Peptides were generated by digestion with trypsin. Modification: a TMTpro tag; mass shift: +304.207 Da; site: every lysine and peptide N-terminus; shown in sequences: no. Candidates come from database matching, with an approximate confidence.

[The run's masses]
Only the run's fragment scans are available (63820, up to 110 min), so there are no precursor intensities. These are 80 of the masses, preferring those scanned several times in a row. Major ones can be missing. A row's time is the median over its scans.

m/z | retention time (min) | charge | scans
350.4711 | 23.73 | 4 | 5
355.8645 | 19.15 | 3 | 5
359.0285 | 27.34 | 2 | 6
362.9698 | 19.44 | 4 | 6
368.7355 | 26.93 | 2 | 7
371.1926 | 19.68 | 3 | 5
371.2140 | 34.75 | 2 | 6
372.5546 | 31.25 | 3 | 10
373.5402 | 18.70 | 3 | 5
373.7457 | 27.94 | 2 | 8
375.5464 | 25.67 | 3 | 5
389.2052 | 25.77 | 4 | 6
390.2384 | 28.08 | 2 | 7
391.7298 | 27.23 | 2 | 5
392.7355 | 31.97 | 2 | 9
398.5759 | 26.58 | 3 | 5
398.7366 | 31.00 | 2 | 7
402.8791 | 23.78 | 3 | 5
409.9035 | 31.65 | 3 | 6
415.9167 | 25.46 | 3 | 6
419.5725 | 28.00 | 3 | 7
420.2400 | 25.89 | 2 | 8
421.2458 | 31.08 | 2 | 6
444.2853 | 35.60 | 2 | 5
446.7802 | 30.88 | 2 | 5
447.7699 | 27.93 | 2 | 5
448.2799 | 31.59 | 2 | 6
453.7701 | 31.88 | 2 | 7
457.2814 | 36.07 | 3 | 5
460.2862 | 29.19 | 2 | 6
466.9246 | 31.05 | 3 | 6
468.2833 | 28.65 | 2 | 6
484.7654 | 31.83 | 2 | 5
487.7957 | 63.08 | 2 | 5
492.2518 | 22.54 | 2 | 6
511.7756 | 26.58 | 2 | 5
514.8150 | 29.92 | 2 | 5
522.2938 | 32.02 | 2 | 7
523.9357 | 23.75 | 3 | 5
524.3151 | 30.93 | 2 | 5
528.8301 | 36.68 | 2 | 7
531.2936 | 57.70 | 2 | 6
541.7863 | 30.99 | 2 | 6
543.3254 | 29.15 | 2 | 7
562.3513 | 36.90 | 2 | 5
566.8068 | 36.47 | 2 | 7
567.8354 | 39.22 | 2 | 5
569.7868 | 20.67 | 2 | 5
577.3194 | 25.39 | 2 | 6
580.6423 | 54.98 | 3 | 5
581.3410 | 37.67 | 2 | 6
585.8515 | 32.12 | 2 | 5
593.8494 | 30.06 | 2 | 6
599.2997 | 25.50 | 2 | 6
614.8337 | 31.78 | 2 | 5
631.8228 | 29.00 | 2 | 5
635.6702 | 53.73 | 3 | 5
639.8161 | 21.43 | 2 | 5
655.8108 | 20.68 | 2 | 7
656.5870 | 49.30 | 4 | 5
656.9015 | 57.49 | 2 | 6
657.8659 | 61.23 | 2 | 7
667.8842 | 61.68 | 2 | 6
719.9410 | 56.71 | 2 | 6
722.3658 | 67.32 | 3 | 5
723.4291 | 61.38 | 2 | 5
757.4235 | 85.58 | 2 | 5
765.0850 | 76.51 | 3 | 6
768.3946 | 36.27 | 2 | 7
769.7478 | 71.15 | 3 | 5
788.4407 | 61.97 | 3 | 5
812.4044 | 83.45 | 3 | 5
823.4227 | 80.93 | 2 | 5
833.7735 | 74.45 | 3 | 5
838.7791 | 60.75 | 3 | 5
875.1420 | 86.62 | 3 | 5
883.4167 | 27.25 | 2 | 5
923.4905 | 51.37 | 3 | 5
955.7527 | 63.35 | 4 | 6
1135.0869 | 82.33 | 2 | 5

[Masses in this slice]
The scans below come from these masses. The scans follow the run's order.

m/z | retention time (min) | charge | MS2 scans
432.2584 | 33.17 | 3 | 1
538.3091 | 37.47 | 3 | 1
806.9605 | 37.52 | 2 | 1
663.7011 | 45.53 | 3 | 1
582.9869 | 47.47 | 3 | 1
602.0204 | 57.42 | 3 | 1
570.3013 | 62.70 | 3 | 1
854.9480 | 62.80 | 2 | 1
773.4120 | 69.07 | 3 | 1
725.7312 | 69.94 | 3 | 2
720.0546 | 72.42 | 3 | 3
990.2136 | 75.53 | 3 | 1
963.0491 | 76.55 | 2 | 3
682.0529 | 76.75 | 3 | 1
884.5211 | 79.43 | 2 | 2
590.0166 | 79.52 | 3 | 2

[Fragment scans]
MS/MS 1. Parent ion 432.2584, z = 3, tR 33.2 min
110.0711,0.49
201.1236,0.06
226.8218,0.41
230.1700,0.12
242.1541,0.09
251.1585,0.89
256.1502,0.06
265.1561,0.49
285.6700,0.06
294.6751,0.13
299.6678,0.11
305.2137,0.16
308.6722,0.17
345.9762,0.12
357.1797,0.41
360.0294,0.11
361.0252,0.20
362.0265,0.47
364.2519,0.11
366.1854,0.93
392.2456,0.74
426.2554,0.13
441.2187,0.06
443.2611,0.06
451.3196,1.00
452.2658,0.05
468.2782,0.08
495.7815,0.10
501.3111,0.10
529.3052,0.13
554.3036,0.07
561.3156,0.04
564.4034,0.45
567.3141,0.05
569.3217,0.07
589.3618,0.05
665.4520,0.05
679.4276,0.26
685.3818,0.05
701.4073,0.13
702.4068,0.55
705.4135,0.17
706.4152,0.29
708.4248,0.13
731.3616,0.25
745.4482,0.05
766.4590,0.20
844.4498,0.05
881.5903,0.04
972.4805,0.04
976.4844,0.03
Peptide: no confident match

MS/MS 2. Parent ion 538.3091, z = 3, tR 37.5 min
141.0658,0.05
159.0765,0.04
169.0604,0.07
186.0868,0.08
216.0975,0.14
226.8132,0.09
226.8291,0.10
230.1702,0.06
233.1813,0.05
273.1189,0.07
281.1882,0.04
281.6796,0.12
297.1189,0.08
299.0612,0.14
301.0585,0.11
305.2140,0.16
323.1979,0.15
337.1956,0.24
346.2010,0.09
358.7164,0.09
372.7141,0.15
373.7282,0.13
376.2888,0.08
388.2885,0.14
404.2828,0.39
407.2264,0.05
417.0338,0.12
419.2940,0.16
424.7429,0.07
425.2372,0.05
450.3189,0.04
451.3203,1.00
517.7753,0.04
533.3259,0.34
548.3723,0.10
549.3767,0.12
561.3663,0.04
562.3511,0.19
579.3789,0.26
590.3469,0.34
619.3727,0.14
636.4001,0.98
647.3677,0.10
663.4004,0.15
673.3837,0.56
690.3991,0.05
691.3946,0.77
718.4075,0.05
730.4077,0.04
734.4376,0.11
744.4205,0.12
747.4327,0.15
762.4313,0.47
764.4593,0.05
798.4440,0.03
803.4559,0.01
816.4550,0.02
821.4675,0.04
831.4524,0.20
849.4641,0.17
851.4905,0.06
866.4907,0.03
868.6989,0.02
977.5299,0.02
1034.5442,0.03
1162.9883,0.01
Peptide: VEGTASQGQK - secure, 99%
Fragment annotation:
m/z 141.0658: internal GT-H2O
m/z 159.0765: internal GT
m/z 186.0868: internal QG
m/z 216.0975: internal SQ
m/z 273.1189: internal SQG
m/z 281.6796: y2-NH3^2
m/z 305.2140: whole tag
m/z 376.2888: a1
m/z 404.2828: b1
m/z 451.3203: y1
m/z 533.3259: b2
m/z 561.3663: y2-H2O
m/z 562.3511: a3
m/z 579.3789: y2
m/z 590.3469: b3
m/z 619.3727: y3-NH3
m/z 636.4001: y3
m/z 663.4004: a4
m/z 673.3837: b4-H2O
m/z 691.3946: b4
m/z 734.4376: a5
m/z 744.4205: b5-H2O
m/z 747.4327: y4-NH3
m/z 762.4313: b5
m/z 764.4593: y4
m/z 821.4675: a6
m/z 831.4524: b6-H2O
m/z 849.4641: b6
m/z 851.4905: y5
m/z 977.5299: b7
m/z 1034.5442: b8

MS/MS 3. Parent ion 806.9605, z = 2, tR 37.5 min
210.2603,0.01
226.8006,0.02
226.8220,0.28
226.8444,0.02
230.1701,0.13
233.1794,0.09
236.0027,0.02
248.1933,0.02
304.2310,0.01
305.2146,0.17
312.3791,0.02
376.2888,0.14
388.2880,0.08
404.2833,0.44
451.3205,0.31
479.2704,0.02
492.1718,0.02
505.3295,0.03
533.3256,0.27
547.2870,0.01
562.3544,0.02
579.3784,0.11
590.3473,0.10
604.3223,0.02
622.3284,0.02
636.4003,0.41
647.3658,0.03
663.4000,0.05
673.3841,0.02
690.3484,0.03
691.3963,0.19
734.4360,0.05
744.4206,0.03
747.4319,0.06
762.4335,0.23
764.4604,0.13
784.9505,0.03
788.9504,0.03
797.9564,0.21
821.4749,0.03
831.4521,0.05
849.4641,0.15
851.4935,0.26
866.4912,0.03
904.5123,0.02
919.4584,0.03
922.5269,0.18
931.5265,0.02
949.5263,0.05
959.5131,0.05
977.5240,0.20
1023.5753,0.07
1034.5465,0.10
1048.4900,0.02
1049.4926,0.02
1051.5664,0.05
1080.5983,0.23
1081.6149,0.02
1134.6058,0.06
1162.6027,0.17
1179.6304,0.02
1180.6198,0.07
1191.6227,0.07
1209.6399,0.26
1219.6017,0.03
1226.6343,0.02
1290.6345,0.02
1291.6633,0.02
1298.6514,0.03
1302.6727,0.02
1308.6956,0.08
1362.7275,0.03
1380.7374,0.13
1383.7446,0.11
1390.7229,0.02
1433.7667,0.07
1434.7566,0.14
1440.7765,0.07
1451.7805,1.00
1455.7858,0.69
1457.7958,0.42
Same neutral mass as scan 2, at another charge and at about the same time. Recurring here: that scan's b6, b7, b8, y1, y2, y3, y4 and y5.
Peptide: VEGTASQGQK - secure, 99%
Fragment annotation:
m/z 305.2146: whole tag
m/z 376.2888: a1
m/z 404.2833: b1
m/z 451.3205: y1
m/z 505.3295: a2
m/z 533.3256: b2
m/z 562.3544: a3
m/z 579.3784: y2
m/z 590.3473: b3
m/z 636.4003: y3
m/z 663.4000: a4
m/z 673.3841: b4-H2O
m/z 691.3963: b4
m/z 734.4360: a5
m/z 744.4206: b5-H2O
m/z 747.4319: y4-NH3
m/z 762.4335: b5
m/z 764.4604: y4
m/z 797.9564: p-H2O^2
m/z 821.4749: a6
m/z 831.4521: b6-H2O
m/z 849.4641: b6
m/z 851.4935: y5
m/z 904.5123: y6-H2O
m/z 922.5269: y6
m/z 949.5263: a7
m/z 959.5131: b7-H2O
m/z 977.5240: b7
m/z 1023.5753: y7
m/z 1034.5465: b8
m/z 1080.5983: y8
m/z 1134.6058: a9
m/z 1162.6027: b9
m/z 1191.6227: y9-H2O
m/z 1209.6399: y9

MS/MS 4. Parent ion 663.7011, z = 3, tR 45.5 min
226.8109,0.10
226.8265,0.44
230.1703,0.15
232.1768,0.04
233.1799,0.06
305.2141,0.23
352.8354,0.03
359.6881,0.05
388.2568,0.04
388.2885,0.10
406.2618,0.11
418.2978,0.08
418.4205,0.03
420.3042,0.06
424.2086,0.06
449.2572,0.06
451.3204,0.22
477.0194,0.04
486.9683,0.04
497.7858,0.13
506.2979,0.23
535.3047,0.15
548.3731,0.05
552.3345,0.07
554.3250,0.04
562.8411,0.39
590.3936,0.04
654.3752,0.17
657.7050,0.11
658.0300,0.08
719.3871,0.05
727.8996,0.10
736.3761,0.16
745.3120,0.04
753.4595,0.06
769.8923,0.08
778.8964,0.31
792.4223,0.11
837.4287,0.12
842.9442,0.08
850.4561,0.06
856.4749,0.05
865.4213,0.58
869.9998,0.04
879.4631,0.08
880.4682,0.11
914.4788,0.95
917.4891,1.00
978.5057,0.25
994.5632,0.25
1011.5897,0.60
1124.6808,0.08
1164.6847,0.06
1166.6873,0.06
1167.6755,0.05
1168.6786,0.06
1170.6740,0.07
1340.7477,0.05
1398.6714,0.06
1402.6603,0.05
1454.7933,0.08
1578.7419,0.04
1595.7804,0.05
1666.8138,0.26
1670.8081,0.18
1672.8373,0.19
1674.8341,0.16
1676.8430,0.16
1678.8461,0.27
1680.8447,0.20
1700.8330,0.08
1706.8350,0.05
Peptide: TENSEIPSGYRK - secure, 99%
Fragment annotation:
m/z 305.2141: whole tag
m/z 406.2618: b1
m/z 449.2572: y5-NH3^2
m/z 451.3204: y1
m/z 497.7858: y6-NH3^2
m/z 506.2979: y6^2
m/z 535.3047: b2
m/z 554.3250: y7-NH3^2
m/z 562.8411: y7^2
m/z 590.3936: y2-NH3
m/z 658.0300: p-NH3^3
m/z 719.3871: y10-NH3^2
m/z 727.8996: y10^2
m/z 736.3761: b4
m/z 753.4595: y3-NH3
m/z 769.8923: b11^2
m/z 792.4223: y11^2
m/z 837.4287: a5
m/z 865.4213: b5
m/z 978.5057: b6
m/z 994.5632: y6-NH3
m/z 1011.5897: y6
m/z 1124.6808: y7
m/z 1340.7477: y9
m/z 1454.7933: y10

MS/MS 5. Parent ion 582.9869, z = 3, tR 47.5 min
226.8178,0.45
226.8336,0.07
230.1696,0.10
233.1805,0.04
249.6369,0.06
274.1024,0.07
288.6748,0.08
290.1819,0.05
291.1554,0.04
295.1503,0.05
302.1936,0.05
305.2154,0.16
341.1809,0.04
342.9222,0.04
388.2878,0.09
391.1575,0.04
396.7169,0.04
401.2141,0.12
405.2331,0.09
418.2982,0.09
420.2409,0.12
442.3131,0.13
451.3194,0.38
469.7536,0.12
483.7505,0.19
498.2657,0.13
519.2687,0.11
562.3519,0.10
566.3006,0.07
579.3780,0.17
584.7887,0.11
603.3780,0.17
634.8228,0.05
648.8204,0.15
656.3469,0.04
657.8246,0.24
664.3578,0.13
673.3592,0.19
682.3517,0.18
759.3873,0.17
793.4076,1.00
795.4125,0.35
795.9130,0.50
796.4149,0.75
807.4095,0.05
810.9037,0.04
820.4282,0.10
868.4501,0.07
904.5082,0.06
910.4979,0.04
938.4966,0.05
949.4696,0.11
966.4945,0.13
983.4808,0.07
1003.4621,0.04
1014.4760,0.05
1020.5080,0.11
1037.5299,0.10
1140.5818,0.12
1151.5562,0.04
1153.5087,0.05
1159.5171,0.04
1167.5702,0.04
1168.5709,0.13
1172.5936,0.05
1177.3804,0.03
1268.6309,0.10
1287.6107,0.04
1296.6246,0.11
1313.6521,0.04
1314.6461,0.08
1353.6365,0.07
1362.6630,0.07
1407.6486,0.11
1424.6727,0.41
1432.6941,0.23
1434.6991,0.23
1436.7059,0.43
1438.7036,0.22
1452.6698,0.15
Peptide: DRNFEAMQK - secure, 99%
Fragment annotation:
m/z 288.6748: b2^2
m/z 305.2154: whole tag
m/z 391.1575: internal NFE
m/z 420.2409: b1
m/z 451.3194: y1
m/z 483.7505: b5^2
m/z 519.2687: b6^2
m/z 562.3519: y2-NH3
m/z 579.3780: y2
m/z 584.7887: b7^2
m/z 648.8204: b8^2
m/z 664.3578: y8^2
m/z 673.3592: b3-NH3
m/z 820.4282: b4-NH3
m/z 910.4979: y5
m/z 938.4966: a5
m/z 949.4696: b5-NH3
m/z 966.4945: b5
m/z 1020.5080: b6-NH3
m/z 1037.5299: b6
m/z 1140.5818: a7
m/z 1168.5709: b7
m/z 1268.6309: a8
m/z 1296.6246: b8

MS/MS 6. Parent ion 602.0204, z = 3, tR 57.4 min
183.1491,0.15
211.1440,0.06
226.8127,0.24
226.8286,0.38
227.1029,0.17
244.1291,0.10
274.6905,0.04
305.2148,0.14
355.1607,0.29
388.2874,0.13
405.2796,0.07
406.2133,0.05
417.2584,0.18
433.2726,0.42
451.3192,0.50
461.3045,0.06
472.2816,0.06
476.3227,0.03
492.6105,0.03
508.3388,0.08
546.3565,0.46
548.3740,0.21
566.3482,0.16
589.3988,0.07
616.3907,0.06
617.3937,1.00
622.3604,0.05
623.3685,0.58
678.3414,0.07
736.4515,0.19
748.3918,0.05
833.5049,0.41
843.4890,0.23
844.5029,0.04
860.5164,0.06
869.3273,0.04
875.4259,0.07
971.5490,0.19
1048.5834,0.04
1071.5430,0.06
Peptide: QIAPEQPLGDK - secure, 99%
Fragment annotation:
m/z 183.1491: internal PL-CO
m/z 211.1440: internal PL
m/z 227.1029: internal PE
m/z 305.2148: whole tag
m/z 355.1607: internal PEQ
m/z 405.2796: a1
m/z 417.2584: y5^2
m/z 433.2726: b1
m/z 451.3192: y1
m/z 472.2816: y6-H2O^2
m/z 546.3565: b2
m/z 566.3482: y2
m/z 589.3988: a3
m/z 617.3937: b3
m/z 623.3685: y3
m/z 736.4515: y4
m/z 833.5049: y5
m/z 843.4890: b5
m/z 971.5490: b6

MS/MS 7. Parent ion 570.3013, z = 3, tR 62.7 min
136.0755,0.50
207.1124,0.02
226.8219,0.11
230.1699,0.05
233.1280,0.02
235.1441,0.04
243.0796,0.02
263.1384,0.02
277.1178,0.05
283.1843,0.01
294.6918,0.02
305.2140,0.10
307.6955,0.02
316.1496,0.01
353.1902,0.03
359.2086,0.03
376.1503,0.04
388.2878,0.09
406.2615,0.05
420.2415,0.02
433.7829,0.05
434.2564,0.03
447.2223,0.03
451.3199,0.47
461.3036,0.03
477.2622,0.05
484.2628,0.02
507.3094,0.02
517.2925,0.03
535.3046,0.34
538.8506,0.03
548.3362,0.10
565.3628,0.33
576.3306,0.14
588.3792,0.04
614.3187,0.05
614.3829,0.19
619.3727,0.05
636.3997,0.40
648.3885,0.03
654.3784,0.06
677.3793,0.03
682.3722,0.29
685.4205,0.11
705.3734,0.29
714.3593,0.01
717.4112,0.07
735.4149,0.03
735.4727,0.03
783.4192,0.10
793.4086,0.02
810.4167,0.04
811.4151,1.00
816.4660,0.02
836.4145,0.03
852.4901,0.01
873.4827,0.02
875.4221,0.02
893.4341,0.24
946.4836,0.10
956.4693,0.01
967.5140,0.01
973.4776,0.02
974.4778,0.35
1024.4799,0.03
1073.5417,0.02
Peptide: DGVEMGMAYK - secure, 99%
Fragment annotation:
m/z 136.0755: imm(Y)
m/z 305.2140: whole tag
m/z 307.6955: y2^2
m/z 420.2415: b1
m/z 451.3199: y1
m/z 477.2622: b2
m/z 548.3362: a3
m/z 576.3306: b3
m/z 614.3829: y2
m/z 677.3793: a4
m/z 685.4205: y3
m/z 705.3734: b4
m/z 816.4660: y4
m/z 836.4145: b5
m/z 873.4827: y5
m/z 875.4221: b6-H2O
m/z 893.4341: b6
m/z 1024.4799: b7
Looks chimeric with: TEFEYVANK [z=3] - b2 535.3046, y2 565.3628, y3 636.3997, b3 682.3722, y4 735.4727, b4 811.4151, b5 974.4778, b6 1073.5417

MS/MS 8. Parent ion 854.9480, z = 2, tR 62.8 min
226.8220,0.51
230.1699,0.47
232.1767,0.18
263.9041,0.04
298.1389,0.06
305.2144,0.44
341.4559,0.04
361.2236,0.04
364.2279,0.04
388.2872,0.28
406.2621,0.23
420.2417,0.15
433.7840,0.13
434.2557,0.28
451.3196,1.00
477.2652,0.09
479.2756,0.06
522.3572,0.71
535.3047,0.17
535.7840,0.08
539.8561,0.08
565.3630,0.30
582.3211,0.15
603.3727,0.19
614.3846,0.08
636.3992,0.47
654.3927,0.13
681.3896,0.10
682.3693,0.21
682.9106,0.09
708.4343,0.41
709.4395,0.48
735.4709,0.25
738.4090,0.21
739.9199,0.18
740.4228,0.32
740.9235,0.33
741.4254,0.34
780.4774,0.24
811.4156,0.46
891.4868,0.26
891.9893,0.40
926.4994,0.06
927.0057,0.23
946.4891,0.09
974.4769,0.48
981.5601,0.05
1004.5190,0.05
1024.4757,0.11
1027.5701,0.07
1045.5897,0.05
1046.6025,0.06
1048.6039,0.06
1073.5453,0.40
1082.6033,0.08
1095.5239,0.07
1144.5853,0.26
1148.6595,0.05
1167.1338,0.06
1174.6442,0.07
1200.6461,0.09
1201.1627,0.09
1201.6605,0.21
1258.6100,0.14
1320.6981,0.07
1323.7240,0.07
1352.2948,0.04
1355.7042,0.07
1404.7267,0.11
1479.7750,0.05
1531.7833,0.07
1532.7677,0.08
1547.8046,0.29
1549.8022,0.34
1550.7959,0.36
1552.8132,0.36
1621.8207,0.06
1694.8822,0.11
Same neutral mass as scan 7, at another charge and at about the same time. Shared peaks include that scan's b1, b2, b7, y1 and y2.
Peptide: DGVEMGMAYK - probable, 90%
Fragment annotation:
m/z 305.2144: whole tag
m/z 420.2417: b1
m/z 451.3196: y1
m/z 477.2652: b2
m/z 614.3846: y2
m/z 1004.5190: y6
m/z 1024.4757: b7
m/z 1095.5239: b8
Looks chimeric with: TEFEYVANK [z=2] - b2 535.3047, y2 565.3630, y3 636.3992, b3 682.3693, y4 735.4709, b4 811.4156, b5 974.4769, y6 1027.5701, b6 1073.5453, b7 1144.5853, y7 1174.6442

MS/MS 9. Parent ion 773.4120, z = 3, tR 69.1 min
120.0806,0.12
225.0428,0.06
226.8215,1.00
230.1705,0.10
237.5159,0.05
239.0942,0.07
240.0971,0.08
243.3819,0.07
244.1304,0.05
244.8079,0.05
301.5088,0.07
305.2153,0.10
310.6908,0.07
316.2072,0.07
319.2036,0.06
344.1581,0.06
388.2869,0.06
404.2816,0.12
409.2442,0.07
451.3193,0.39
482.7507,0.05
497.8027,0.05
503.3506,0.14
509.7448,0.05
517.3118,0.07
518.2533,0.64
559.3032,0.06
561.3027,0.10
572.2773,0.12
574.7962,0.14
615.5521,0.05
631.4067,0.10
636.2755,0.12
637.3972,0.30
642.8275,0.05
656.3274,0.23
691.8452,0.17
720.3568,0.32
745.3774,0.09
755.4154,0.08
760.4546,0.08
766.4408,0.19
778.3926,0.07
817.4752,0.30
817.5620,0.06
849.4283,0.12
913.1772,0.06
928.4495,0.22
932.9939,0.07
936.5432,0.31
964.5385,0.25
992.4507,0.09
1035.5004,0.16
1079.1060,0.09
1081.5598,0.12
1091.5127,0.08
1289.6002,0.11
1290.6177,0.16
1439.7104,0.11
Peptide: RENSEDIYAGIEWK - secure, 99%
Fragment annotation:
m/z 305.2153: whole tag
m/z 310.6908: y2-NH3^2
m/z 319.2036: y2^2
m/z 451.3193: y1
m/z 509.7448: b6-NH3^2
m/z 518.2533: b6^2
m/z 574.7962: b7^2
m/z 637.3972: y2
m/z 656.3274: b8^2
m/z 691.8452: b9^2
m/z 720.3568: b10^2
m/z 766.4408: y3
m/z 936.5432: y5
m/z 1035.5004: b6
m/z 1439.7104: b10

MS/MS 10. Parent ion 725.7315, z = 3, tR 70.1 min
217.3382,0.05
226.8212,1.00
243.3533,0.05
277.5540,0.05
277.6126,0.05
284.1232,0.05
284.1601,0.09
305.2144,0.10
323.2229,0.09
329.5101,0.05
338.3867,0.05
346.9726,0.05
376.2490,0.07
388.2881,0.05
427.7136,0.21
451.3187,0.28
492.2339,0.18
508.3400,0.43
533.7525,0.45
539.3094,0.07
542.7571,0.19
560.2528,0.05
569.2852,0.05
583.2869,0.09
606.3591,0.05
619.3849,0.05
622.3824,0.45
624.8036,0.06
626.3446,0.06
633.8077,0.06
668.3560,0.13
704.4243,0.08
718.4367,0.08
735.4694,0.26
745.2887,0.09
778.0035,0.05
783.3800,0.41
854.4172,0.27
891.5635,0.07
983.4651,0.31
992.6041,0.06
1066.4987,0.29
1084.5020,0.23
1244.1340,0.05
Peptide: AYEDAETVTGVINGK - secure, 99%
Fragment annotation:
m/z 305.2144: whole tag
m/z 376.2490: b1
m/z 451.3187: y1
m/z 508.3400: y2
m/z 539.3094: b2
m/z 622.3824: y3
m/z 668.3560: b3
m/z 718.4367: y4-NH3
m/z 735.4694: y4
m/z 783.3800: b4
m/z 854.4172: b5
m/z 891.5635: y6
m/z 983.4651: b6
m/z 992.6041: y7
m/z 1066.4987: b7-H2O
m/z 1084.5020: b7

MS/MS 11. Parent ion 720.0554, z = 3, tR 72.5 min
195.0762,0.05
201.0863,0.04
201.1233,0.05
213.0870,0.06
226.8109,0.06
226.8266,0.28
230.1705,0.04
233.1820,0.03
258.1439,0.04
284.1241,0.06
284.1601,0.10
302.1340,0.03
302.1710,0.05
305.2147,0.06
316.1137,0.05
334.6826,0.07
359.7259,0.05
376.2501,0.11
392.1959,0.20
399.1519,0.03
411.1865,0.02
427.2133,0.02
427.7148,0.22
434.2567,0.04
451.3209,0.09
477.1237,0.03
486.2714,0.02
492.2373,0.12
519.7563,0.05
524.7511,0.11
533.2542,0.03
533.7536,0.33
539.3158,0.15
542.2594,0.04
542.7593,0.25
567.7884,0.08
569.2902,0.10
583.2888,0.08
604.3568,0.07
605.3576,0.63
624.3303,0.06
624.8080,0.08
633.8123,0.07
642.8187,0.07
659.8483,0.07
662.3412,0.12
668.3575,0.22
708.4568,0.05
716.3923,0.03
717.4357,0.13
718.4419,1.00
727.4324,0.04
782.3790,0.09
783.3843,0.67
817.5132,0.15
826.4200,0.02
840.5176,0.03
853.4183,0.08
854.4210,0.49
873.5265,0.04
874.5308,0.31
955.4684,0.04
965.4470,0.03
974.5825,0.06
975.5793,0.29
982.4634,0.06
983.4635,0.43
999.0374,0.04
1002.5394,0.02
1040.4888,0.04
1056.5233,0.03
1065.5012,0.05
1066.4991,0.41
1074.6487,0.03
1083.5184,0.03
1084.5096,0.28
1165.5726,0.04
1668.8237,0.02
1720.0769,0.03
Against scan 10, this peptide measures about 17.03 Da lighter. The peaks in common include scan 10's b1, b2, b3, b4, b5, b6, b7 and y1. Shifted by that mass: scan 10's y3 to 605.3576, y4 to 718.4419, y6 to 874.5308, y7 to 975.5793.
Peptide: AYEDAETVTGVIN[-17.0265]GK - favoured, 75%
Fragment annotation:
m/z 201.0863: internal AE
m/z 201.1233: internal TV
m/z 258.1439: internal VTG
m/z 284.1241: internal AET-H2O
m/z 284.1601: internal TVT-H2O
m/z 302.1340: internal AET
m/z 302.1710: internal TVT
m/z 305.2147: whole tag
m/z 316.1137: internal EDA
m/z 359.7259: y4^2
m/z 376.2501: b1
m/z 451.3209: y1
m/z 539.3158: b2
m/z 605.3576: y3
m/z 668.3575: b3
m/z 718.4419: y4
m/z 783.3843: b4
m/z 817.5132: y5
m/z 854.4210: b5
m/z 874.5308: y6
m/z 955.4684: a6
m/z 965.4470: b6-H2O
m/z 975.5793: y7
m/z 983.4635: b6
m/z 1056.5233: a7
m/z 1066.4991: b7-H2O
m/z 1074.6487: y8
m/z 1084.5096: b7
m/z 1165.5726: b8-H2O

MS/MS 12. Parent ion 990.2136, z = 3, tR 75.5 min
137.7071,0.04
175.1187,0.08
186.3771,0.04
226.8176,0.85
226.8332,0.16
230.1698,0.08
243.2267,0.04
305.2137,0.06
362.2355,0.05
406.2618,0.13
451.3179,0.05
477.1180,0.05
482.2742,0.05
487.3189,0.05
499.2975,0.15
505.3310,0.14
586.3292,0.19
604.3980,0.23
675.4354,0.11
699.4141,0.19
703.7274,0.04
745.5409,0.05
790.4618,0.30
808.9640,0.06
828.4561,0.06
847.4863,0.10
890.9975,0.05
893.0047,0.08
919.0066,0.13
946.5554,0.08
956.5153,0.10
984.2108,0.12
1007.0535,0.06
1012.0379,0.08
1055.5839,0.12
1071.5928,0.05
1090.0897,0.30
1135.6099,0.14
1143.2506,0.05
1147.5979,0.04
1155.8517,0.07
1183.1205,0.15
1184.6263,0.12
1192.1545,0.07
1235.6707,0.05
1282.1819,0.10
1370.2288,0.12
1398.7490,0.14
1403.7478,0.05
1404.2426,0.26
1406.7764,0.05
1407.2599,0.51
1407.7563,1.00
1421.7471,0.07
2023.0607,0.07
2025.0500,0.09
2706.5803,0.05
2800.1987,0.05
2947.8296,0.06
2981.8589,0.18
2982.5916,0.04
Peptide: TVVADGVGQ[+0.9840]GYKEVQEISPNLR - probable, 95%
Fragment annotation:
m/z 175.1187: y1
m/z 305.2137: whole tag
m/z 406.2618: b1
m/z 482.2742: y4-NH3
m/z 487.3189: b2-H2O
m/z 499.2975: y4
m/z 505.3310: b2
m/z 586.3292: y5
m/z 604.3980: b3
m/z 675.4354: b4
m/z 699.4141: y6
m/z 790.4618: b5
m/z 808.9640: y11^2
m/z 828.4561: y7
m/z 847.4863: b6
m/z 893.0047: b12^2
m/z 919.0066: y13^2
m/z 946.5554: b7
m/z 956.5153: y8
m/z 984.2108: p-H2O^3
m/z 1007.0535: b14^2
m/z 1012.0379: y15^2
m/z 1055.5839: y9
m/z 1090.0897: y17^2
m/z 1135.6099: b16^2
m/z 1147.5979: y18^2
m/z 1183.1205: y19^2
m/z 1184.6263: y10
m/z 1192.1545: b17^2
m/z 1235.6707: b18^2
m/z 1282.1819: y21^2
m/z 2023.0607: y15

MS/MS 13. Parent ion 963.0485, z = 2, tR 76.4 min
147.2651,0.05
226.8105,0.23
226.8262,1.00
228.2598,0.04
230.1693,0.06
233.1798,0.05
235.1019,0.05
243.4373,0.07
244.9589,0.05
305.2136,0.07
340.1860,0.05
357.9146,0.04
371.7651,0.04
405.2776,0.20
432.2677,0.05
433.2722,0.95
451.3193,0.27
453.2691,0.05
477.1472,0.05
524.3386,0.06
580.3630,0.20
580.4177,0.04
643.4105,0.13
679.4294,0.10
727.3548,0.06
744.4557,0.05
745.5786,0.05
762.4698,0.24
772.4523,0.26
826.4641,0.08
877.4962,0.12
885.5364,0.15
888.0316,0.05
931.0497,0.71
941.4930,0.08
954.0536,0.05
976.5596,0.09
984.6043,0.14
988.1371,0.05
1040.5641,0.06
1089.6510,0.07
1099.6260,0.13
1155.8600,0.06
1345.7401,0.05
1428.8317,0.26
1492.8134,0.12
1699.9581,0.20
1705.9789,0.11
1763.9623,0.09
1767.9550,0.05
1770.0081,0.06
Peptide: QPLELVDM[+15.9949]VEK - secure, 99%
Fragment annotation:
m/z 305.2136: whole tag
m/z 340.1860: internal PLE
m/z 405.2776: a1
m/z 433.2722: b1
m/z 451.3193: y1
m/z 453.2691: internal PLEL
m/z 580.3630: y2
m/z 643.4105: b3
m/z 679.4294: y3
m/z 744.4557: a4
m/z 762.4698: y4-CH4SO
m/z 772.4523: b4
m/z 826.4641: y4
m/z 877.4962: y5-CH4SO
m/z 885.5364: b5
m/z 931.0497: p-CH4SO^2
m/z 941.4930: y5
m/z 976.5596: y6-CH4SO
m/z 984.6043: b6
m/z 1040.5641: y6
m/z 1089.6510: y7-CH4SO
m/z 1099.6260: b7
m/z 1345.7401: b9
m/z 1428.8317: y10-CH4SO
m/z 1492.8134: y10

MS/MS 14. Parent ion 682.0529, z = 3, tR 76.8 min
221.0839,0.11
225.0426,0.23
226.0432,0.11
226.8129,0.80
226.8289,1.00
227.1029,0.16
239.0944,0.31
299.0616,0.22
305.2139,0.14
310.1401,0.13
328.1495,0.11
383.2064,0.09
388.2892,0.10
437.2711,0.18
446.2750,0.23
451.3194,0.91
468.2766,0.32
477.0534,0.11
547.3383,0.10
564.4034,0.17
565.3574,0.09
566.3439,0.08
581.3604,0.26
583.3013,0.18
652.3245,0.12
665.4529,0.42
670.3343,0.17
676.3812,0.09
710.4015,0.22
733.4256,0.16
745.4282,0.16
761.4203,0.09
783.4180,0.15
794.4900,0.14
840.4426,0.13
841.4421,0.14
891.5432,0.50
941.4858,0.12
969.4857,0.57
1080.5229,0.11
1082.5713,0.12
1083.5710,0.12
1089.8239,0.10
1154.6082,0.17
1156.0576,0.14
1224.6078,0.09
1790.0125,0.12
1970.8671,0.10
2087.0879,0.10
Peptide: YN[+0.9840]SLGELAPETLK - secure, 99%
Fragment annotation:
m/z 227.1029: internal PE
m/z 305.2139: whole tag
m/z 310.1401: internal PET-H2O
m/z 328.1495: internal PET
m/z 437.2711: y5-H2O^2
m/z 446.2750: y5^2
m/z 451.3194: y1
m/z 468.2766: b1
m/z 564.4034: y2
m/z 583.3013: b2
m/z 652.3245: b3-H2O
m/z 665.4529: y3
m/z 670.3343: b3
m/z 676.3812: p-NH3^3
m/z 783.4180: b4
m/z 794.4900: y4
m/z 840.4426: b5
m/z 841.4421: b5 iso1
m/z 891.5432: y5
m/z 941.4858: a6
m/z 969.4857: b6
m/z 1082.5713: b7
m/z 1083.5710: b7 iso1

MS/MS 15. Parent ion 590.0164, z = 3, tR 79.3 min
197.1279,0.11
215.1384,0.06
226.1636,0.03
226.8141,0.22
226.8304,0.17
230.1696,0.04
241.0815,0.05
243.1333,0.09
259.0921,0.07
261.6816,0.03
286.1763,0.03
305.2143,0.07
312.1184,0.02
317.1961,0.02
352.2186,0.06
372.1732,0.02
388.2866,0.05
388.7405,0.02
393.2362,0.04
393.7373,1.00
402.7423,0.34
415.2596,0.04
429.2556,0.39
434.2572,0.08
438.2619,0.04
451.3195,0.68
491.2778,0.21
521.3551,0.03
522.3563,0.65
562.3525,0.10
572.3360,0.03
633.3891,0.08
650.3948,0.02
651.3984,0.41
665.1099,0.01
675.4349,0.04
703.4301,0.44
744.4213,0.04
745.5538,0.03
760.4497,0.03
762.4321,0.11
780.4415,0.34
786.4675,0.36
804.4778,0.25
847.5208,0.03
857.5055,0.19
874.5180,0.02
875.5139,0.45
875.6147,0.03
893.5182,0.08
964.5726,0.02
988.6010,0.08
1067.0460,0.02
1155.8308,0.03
Peptide: EGVITALEEAK - secure, 99%
Fragment annotation:
m/z 197.1279: internal IT-H2O
m/z 215.1384: internal IT
m/z 226.1636: y1^2
m/z 241.0815: internal EE-H2O
m/z 243.1333: internal LE
m/z 259.0921: internal EE
m/z 261.6816: y2^2
m/z 286.1763: internal ITA
m/z 305.2143: whole tag
m/z 317.1961: y3-H2O^2
m/z 372.1732: internal LEE
m/z 434.2572: b1
m/z 438.2619: y5-H2O^2
m/z 451.3195: y1
m/z 491.2778: b2
m/z 522.3563: y2
m/z 562.3525: a3
m/z 572.3360: b3-H2O
m/z 633.3891: y3-H2O
m/z 651.3984: y3
m/z 675.4349: a4
m/z 703.4301: b4
m/z 762.4321: y4-H2O
m/z 780.4415: y4
m/z 786.4675: b5-H2O
m/z 804.4778: b5
m/z 847.5208: a6
m/z 857.5055: b6-H2O
m/z 875.5139: b6
m/z 893.5182: y5
m/z 988.6010: b7

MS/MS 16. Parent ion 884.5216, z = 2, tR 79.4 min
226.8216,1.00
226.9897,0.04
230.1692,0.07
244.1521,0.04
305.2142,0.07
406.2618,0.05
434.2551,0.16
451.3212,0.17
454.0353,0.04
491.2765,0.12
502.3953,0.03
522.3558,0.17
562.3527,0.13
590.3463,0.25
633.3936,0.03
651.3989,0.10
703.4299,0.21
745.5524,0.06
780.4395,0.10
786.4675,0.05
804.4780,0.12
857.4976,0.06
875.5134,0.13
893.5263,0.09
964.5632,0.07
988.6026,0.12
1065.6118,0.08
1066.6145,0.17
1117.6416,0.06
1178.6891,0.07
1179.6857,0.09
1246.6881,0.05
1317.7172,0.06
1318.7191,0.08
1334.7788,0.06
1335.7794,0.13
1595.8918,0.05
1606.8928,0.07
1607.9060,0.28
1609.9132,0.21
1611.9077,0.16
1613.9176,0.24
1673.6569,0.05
Same neutral mass as scan 15, at another charge and at about the same time. Recurring here: scan 15's b5, b6, b7, y1, y2, y3, y4 and y5.
Peptide: EGVITALEEAK - secure, 99%
Fragment annotation:
m/z 305.2142: whole tag
m/z 406.2618: a1
m/z 434.2551: b1
m/z 451.3212: y1
m/z 491.2765: b2
m/z 522.3558: y2
m/z 562.3527: a3
m/z 590.3463: b3
m/z 633.3936: y3-H2O
m/z 651.3989: y3
m/z 703.4299: b4
m/z 780.4395: y4
m/z 786.4675: b5-H2O
m/z 804.4780: b5
m/z 857.4976: b6-H2O
m/z 875.5134: b6
m/z 893.5263: y5
m/z 964.5632: y6
m/z 988.6026: b7
m/z 1065.6118: y7
m/z 1117.6416: b8
m/z 1178.6891: y8
m/z 1179.6857: y8 iso1
m/z 1246.6881: b9
m/z 1317.7172: b10
m/z 1318.7191: b10 iso1
m/z 1334.7788: y10

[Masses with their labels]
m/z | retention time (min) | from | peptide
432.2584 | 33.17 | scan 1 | no label
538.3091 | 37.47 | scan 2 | VEGTASQGQK
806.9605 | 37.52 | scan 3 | VEGTASQGQK
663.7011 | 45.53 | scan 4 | TENSEIPSGYRK
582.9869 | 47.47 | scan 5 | DRNFEAMQK
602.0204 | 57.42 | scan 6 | QIAPEQPLGDK
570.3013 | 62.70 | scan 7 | DGVEMGMAYK
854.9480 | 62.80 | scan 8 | DGVEMGMAYK
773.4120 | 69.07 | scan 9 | RENSEDIYAGIEWK
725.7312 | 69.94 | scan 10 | AYEDAETVTGVINGK
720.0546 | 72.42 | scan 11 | AYEDAETVTGVIN[-17.0265]GK (uncertain)
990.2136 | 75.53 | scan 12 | TVVADGVGQ[+0.9840]GYKEVQEISPNLR
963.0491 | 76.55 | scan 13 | QPLELVDM[+15.9949]VEK
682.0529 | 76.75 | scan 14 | YN[+0.9840]SLGELAPETLK
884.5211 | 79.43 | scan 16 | EGVITALEEAK
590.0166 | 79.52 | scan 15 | EGVITALEEAK